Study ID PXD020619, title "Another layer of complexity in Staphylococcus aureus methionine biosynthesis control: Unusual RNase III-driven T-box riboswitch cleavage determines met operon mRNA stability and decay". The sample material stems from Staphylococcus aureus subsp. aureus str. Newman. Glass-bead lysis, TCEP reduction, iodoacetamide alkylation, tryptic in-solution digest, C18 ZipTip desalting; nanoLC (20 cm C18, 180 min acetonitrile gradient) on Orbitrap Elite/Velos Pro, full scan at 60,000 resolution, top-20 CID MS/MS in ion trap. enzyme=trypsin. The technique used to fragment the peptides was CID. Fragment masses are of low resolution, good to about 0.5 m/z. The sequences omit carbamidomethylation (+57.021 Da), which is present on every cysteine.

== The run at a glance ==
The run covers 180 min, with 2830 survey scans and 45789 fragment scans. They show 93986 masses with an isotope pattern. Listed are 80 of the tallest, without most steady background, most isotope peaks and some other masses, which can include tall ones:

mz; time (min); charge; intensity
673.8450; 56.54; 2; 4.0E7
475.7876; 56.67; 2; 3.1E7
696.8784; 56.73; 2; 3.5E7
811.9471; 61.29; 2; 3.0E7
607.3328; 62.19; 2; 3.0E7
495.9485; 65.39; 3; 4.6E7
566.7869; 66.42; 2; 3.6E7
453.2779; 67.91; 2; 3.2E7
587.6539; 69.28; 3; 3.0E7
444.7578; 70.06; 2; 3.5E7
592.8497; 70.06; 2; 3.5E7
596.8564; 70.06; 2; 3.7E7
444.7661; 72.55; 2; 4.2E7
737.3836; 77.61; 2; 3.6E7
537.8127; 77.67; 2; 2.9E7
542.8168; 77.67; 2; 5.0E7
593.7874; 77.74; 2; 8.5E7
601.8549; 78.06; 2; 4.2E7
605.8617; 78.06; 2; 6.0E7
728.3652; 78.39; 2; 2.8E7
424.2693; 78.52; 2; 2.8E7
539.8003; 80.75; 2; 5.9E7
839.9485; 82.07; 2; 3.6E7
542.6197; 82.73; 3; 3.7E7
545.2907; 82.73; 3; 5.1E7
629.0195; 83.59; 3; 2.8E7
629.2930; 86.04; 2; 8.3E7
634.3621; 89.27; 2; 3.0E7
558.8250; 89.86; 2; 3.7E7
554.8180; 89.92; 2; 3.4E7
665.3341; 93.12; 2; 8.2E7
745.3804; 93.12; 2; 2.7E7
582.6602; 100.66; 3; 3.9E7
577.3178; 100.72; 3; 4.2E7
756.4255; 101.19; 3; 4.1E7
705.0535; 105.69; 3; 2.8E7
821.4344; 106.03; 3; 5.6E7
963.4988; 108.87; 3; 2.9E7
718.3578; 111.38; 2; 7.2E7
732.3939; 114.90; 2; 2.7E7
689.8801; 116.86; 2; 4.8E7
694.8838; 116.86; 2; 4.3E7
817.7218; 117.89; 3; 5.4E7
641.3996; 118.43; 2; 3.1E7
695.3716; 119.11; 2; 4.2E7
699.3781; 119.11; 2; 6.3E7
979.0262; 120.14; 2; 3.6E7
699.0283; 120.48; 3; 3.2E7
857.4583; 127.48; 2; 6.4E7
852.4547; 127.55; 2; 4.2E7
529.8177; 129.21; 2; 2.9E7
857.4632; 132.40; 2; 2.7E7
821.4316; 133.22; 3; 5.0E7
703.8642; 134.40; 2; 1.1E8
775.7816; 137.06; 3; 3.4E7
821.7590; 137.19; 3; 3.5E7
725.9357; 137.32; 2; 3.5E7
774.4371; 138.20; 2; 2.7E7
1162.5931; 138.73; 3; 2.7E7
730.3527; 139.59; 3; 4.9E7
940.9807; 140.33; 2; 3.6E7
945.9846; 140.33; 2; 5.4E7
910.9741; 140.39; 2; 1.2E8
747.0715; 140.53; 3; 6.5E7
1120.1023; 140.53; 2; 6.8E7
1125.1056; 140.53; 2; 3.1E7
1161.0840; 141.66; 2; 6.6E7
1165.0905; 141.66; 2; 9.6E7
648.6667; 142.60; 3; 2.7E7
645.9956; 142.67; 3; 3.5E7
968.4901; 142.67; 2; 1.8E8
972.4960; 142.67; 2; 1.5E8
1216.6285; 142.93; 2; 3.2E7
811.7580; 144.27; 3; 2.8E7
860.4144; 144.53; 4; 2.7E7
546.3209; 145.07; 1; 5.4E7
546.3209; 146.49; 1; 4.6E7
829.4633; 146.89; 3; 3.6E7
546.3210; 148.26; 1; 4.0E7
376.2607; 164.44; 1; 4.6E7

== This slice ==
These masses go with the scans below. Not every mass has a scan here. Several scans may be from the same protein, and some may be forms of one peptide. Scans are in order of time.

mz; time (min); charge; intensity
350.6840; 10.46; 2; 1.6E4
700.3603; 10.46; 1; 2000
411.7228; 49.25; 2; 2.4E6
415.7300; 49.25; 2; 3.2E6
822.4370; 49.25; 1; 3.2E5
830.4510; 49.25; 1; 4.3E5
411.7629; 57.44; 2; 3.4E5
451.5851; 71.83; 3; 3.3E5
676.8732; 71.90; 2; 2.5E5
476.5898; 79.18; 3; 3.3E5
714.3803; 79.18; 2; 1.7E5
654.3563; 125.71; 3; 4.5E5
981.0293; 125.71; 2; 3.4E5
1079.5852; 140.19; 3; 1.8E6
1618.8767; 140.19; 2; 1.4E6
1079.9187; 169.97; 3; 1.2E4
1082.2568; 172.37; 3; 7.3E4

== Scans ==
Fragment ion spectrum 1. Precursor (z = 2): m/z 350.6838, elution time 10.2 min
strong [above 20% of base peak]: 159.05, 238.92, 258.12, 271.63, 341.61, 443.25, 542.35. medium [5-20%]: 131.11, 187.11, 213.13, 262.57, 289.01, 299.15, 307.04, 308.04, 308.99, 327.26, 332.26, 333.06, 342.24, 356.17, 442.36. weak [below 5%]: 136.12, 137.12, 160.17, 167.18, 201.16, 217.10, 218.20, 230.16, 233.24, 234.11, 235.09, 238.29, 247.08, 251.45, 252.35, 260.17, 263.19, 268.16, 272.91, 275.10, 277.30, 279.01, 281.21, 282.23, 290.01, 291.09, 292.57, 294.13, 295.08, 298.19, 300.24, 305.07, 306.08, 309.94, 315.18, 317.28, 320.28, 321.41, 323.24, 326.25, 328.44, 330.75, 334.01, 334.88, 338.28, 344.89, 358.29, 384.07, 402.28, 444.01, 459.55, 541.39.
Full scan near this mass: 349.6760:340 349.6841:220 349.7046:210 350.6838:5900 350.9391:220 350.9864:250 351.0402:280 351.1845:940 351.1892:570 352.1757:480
Interpretation: SAVSGGGR[+10.0083], probability 99%
Protein: Large ribosomal subunit protein uL4 (rplD, A6QJ91)
Fragment ions:
ion	m/z
a_2	131.11
b_2	159.05
y_5-H2O^2+	213.13
b_3	258.12
y_6^2+	271.63
y_3-NH3	282.23
y_3	299.15
precursor-H2O^2+	341.61
y_4	356.17
b_5	402.28
y_5	443.25
y_6	542.35

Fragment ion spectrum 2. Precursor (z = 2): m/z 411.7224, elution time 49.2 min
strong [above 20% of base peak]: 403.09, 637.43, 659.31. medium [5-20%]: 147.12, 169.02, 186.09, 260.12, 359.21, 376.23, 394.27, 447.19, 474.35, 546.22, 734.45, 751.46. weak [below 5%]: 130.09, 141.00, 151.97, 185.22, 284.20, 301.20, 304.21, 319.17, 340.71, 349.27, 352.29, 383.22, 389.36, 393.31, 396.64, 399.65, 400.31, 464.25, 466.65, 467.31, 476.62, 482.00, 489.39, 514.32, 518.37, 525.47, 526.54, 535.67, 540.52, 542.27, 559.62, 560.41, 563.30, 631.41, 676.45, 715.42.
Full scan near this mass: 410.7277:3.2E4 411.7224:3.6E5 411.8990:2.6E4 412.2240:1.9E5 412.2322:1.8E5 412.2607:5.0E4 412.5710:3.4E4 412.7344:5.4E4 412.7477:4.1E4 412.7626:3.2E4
Interpretation: ANYDVLK, probability 99%
Protein: Large ribosomal subunit protein uL4 (rplD, A6QJ91)
Fragment ions:
ion	m/z
y_1-NH3	130.09
y_1	147.12
b_2-NH3	169.02
b_2	186.09
y_2	260.12
b_3	349.27
y_3	359.21
y_6^2+	376.23
precursor-H2O^2+	403.09
b_4-NH3	447.19
y_4	474.35
b_5-NH3	546.22
b_5	563.30
y_5	637.43
b_6-NH3	659.31
b_6	676.45
y_6-NH3	734.45
y_6	751.46

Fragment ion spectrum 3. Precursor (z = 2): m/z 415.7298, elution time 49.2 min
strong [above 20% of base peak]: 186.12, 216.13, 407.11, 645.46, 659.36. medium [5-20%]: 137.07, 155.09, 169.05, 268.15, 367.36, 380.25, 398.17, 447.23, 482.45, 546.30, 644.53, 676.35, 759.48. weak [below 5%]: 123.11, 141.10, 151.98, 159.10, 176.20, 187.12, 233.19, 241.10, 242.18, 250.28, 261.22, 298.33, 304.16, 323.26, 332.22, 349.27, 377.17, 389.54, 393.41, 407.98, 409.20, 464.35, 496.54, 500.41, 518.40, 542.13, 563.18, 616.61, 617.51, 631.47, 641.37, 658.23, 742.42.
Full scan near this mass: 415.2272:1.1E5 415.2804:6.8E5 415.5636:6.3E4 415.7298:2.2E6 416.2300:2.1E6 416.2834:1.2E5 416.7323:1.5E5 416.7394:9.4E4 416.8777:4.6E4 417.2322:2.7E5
Against scan 2, the neutral mass is about 8.01 Da heavier. Shared peaks include that scan's b_2, b_5 and b_6. Moved by the same mass: scan 2's y_1 to 155.09, y_2 to 268.15, y_3 to 367.36, y_4 to 482.45, y_5 to 645.46.
Interpretation: ANYDVLK[+8.0142], probability 99%
Protein: Large ribosomal subunit protein uL4 (rplD, A6QJ91)
Fragment ions:
ion	m/z
y_1-H2O	137.07
y_1	155.09
b_2-NH3	169.05
b_2	186.12
y_2	268.15
y_3	367.36
y_6^2+	380.25
precursor-H2O^2+	407.11
b_4-NH3	447.23
y_4	482.45
b_5-NH3	546.30
b_5	563.18
y_5	645.46
b_6-H2O	658.23
b_6-NH3	659.36
b_6	676.35
y_6-NH3	742.42
y_6	759.48

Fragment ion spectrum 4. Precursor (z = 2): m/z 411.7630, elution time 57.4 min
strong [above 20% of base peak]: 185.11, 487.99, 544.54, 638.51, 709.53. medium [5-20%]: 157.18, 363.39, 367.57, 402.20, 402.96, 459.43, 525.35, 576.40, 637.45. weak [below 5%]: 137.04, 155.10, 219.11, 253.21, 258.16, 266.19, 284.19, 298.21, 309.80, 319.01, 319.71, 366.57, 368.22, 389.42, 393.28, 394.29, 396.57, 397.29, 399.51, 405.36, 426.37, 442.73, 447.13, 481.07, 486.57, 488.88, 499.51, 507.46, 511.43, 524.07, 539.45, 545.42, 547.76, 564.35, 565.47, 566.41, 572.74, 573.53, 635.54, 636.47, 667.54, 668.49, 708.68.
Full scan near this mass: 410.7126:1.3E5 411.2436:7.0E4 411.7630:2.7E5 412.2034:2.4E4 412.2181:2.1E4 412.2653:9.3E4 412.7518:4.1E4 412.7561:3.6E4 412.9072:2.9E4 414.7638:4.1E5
Interpretation: IALQLEK[+8.0142], probability 99%
Protein: 2-isopropylmalate synthase (leuA, A6QIQ3)
Fragment ions:
ion	m/z
y_1	155.10
a_2	157.18
b_2	185.11
b_3	298.21
y_5^2+	319.71
y_3	397.29
b_4	426.37
y_4	525.35
y_5	638.51
b_6	668.49
y_6	709.53

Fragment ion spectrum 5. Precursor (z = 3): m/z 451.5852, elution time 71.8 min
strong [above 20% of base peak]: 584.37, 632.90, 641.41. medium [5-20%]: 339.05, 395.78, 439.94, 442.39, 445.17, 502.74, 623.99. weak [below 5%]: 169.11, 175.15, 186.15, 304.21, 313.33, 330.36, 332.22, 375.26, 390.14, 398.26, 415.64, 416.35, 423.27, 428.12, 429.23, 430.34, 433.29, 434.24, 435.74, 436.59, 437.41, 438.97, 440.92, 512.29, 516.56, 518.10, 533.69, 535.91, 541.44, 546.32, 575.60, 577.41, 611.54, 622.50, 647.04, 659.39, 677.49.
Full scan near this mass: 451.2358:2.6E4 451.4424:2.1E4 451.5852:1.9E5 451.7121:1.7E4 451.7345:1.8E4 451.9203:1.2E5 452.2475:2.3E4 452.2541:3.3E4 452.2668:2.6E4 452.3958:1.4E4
Compared with scan 3, the neutral mass is about 522.29 Da heavier. Recurring here: that scan's b_2. Moved by the same mass, divided by the ion's charge: that scan's y_1 to 677.49 (y_6 here), y_6^2+ to 641.41 (y_11^2+ here).
Interpretation: ANYDVLK[+8.0142]LDGTK[+8.0142], probability 99%
Protein: Large ribosomal subunit protein uL4 (rplD, A6QJ91)
Fragment ions:
ion	m/z
b_2	186.15
y_3	313.33
y_7^2+	395.78
y_9^2+	502.74
y_5	541.44
b_5-NH3	546.32
y_10^2+	584.37
y_11^2+	641.41
y_6	677.49

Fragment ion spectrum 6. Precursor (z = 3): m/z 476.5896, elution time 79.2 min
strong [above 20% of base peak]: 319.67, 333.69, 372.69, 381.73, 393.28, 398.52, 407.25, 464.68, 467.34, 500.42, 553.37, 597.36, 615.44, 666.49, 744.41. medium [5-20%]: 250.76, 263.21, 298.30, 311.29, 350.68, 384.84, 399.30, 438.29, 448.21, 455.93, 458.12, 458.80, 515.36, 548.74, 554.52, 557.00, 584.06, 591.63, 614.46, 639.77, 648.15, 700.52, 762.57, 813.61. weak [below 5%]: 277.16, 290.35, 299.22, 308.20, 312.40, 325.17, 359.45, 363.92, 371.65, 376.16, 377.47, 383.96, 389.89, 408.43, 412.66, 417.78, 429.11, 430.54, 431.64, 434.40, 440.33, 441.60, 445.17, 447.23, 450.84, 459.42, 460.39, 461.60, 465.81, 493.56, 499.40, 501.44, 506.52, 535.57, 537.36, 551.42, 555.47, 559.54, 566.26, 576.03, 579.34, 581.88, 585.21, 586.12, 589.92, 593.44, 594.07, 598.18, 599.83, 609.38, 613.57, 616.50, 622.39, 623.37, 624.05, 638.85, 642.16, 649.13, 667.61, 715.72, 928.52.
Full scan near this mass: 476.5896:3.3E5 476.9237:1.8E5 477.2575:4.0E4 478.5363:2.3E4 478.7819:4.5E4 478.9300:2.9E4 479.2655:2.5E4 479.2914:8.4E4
Interpretation: SSHIQIFDTTLR[+10.0083], probability 99%
Protein: 2-isopropylmalate synthase (leuA, A6QIQ3)
Fragment ions:
ion	m/z
y_2	298.30
b_6^2+	333.69
y_6^2+	381.73
b_7-H2O^2+	398.52
b_7^2+ or b_4-H2O	407.25
b_8^2+	464.68
y_4	500.42
y_4 isotope	501.44
b_9^2+	515.36
b_5	553.37
b_5 isotope	554.52
y_5	615.44
y_5 isotope	616.50
b_6	666.49
b_6 isotope	667.61
y_6	762.57
b_7	813.61
b_8	928.52

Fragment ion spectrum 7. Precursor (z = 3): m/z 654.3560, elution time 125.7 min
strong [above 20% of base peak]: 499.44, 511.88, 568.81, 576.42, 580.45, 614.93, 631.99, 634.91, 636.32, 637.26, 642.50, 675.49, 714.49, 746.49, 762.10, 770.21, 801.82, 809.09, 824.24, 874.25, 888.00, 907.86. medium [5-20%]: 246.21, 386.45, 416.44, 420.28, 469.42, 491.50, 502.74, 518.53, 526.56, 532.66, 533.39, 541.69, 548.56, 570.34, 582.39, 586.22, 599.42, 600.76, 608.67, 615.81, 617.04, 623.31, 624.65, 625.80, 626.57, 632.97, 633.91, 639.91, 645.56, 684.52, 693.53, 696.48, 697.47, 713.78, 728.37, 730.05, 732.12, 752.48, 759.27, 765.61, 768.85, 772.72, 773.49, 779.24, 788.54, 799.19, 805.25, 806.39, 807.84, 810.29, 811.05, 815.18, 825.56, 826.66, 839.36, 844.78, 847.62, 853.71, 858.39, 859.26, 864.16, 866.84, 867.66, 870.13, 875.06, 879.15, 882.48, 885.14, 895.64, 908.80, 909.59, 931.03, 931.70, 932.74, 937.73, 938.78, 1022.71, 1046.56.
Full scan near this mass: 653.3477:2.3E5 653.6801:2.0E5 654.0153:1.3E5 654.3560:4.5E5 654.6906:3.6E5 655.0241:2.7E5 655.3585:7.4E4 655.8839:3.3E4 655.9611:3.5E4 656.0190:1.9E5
Interpretation: SVQAIAQTLTTTAVCGLAR, probability 99%
Protein: 2-isopropylmalate synthase (leuA, A6QIQ3)
Fragment ions:
ion	m/z
y_2	246.21
b_4	386.45
y_4	416.44
b_5	499.44
b_6	570.34
y_5	576.42
b_12^2+	608.67
y_6	675.49
b_14^2+	693.53
y_13^2+	696.48
y_14^2+	732.12
y_7	746.49
y_15^2+	788.54
y_16^2+	824.24
y_8	847.62
y_18^2+	937.73

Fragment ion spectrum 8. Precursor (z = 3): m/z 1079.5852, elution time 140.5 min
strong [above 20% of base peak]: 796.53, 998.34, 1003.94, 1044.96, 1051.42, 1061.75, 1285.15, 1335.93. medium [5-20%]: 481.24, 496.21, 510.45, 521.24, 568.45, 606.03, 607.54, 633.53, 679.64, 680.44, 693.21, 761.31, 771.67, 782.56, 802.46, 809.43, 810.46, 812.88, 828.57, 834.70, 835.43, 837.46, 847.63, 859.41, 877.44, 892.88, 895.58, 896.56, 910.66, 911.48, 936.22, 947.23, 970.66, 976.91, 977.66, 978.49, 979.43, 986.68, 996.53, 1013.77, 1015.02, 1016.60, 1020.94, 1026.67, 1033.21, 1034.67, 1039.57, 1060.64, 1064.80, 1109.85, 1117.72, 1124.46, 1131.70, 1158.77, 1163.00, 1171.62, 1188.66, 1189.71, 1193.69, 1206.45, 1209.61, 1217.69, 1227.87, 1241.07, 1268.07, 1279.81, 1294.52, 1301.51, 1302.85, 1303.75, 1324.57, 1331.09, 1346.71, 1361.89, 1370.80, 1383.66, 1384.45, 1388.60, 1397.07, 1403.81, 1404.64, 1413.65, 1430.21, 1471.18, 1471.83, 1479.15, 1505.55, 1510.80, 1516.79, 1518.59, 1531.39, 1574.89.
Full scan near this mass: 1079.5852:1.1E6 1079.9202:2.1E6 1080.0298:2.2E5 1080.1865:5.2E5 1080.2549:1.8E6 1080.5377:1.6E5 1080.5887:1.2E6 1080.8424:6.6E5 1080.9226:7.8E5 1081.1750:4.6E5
Interpretation: NIPGVQVTTAQGLNVLDITNADSLVITEAAAK, probability 90%
Protein: Large ribosomal subunit protein uL4 (rplD, A6QJ91)
Fragment ions:
ion	m/z
b_5	481.24
y_14-H2O^2+	693.21
y_8	802.46
b_8	809.43
y_19^2+	979.43
b_21^2+	1060.64
y_21^2+	1064.80
y_11	1117.72
y_12	1188.66
b_13	1279.81
y_13	1302.85
y_13 isotope	1303.75
y_14	1403.81
y_14 isotope	1404.64
y_30^2+	1505.55
y_15	1516.79

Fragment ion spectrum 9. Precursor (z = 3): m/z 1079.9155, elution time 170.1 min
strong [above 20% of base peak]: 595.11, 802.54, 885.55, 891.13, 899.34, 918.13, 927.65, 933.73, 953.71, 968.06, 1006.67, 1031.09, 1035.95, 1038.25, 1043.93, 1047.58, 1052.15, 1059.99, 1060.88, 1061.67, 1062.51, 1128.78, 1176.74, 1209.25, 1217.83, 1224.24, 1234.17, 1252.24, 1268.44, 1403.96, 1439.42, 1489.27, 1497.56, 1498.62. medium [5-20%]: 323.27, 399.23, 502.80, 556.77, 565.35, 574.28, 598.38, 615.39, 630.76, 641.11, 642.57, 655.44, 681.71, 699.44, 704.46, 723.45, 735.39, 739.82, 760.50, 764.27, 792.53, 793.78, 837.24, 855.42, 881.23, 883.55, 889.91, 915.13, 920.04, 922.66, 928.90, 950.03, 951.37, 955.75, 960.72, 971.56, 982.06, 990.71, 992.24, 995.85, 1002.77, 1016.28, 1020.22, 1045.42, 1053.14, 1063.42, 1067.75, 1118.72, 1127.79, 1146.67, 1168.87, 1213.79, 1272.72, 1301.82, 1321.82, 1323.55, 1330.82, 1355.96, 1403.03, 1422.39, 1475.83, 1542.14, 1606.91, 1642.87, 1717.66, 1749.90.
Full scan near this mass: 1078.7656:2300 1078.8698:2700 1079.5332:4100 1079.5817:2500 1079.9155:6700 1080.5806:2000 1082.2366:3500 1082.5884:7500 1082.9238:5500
Interpretation: N[+0.9840]IPGVQVTTAQGLNVLDITNADSLVITEAAAK, probability 45%; else NIPGVQ[+0.9840]VTTAQGLNVLDITNADSLVITEAAAK, probability 10%
Positional isomers that this scan does not fully resolve.
Protein: Large ribosomal subunit protein uL4 (rplD, A6QJ91), if the peptide is right
Fragment ions for the first candidate:
ion	m/z
y_8	802.54
b_18^2+	918.13
y_18^2+	922.66
y_10	1002.77
b_21^2+	1060.88
b_22^2+	1118.72
y_22^2+	1128.78
b_25^2+	1268.44
y_14	1403.96
b_16	1606.91

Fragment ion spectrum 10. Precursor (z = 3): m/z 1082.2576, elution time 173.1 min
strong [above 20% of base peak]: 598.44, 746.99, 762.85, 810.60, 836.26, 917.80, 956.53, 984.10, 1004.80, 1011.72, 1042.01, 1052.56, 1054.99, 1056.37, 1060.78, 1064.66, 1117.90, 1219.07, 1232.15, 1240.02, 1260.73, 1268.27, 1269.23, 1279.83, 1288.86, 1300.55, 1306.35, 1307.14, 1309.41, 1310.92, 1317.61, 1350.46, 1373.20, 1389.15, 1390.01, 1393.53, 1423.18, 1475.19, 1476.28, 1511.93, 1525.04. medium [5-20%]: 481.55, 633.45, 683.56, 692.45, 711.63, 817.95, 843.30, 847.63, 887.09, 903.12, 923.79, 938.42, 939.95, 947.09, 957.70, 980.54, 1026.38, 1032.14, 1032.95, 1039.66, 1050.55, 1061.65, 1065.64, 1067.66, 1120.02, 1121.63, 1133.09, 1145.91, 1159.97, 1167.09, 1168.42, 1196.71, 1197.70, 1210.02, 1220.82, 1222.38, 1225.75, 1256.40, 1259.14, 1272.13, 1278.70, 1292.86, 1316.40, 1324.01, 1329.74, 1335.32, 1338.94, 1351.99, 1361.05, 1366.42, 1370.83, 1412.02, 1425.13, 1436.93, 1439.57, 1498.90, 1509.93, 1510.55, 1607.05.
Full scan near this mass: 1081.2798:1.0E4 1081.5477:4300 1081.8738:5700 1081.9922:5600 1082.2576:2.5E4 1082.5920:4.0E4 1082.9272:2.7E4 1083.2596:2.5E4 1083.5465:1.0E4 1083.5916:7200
Against scan 8, the neutral mass is about 8.02 Da heavier. Recurring here: that scan's b_13 and b_21^2+. Shifted by that mass: scan 8's y_8 to 810.60, y_12 to 1196.71.
Interpretation: NIPGVQVTTAQGLNVLDITNADSLVITEAAAK[+8.0142], probability 99%
Protein: Large ribosomal subunit protein uL4 (rplD, A6QJ91)
Fragment ions:
ion	m/z
y_6	598.44
y_8	810.60
b_18^2+	917.80
b_21^2+	1060.78
b_22^2+	1117.90
y_23^2+	1168.42
y_12	1196.71
b_13	1279.83
b_28^2+	1439.57
b_29^2+	1475.19
b_30^2+	1510.55

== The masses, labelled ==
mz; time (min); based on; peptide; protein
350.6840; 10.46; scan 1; SAVSGGGR[+10.0083]; rplD
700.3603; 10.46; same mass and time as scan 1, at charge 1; SAVSGGGR[+10.0083]; rplD
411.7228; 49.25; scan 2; ANYDVLK; rplD
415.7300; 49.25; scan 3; ANYDVLK[+8.0142]; rplD
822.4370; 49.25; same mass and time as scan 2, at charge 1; ANYDVLK; rplD
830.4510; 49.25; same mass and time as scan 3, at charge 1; ANYDVLK[+8.0142]; rplD
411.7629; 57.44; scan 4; IALQLEK[+8.0142]; leuA
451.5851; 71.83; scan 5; ANYDVLK[+8.0142]LDGTK[+8.0142]; rplD
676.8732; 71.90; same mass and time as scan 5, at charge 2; ANYDVLK[+8.0142]LDGTK[+8.0142]; rplD
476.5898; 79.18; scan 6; SSHIQIFDTTLR[+10.0083]; leuA
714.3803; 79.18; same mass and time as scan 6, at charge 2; SSHIQIFDTTLR[+10.0083]; leuA
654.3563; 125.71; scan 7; SVQAIAQTLTTTAVCGLAR; leuA
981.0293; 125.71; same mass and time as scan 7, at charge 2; SVQAIAQTLTTTAVCGLAR; leuA
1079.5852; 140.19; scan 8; NIPGVQVTTAQGLNVLDITNADSLVITEAAAK; rplD
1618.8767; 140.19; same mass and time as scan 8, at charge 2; NIPGVQVTTAQGLNVLDITNADSLVITEAAAK; rplD
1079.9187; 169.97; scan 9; N[+0.9840]IPGVQVTTAQGLNVLDITNADSLVITEAAAK (only a guess); rplD, if the peptide is right
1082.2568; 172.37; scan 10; NIPGVQVTTAQGLNVLDITNADSLVITEAAAK[+8.0142]; rplD

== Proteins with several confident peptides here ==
- Scans 1, 2, 3, 5, 8 and 10: 4 peptides of Large ribosomal subunit protein uL4 (rplD, A6QJ91). These scans cover residues 2-13, 55-62 and 169-200 of its 207 residues. Scan 9 may belong here too.
- Scans 4, 6 and 7: 3 peptides of 2-isopropylmalate synthase (leuA, A6QIQ3). These scans cover residues 2-13, 31-37 and 57-75 of its 509 residues.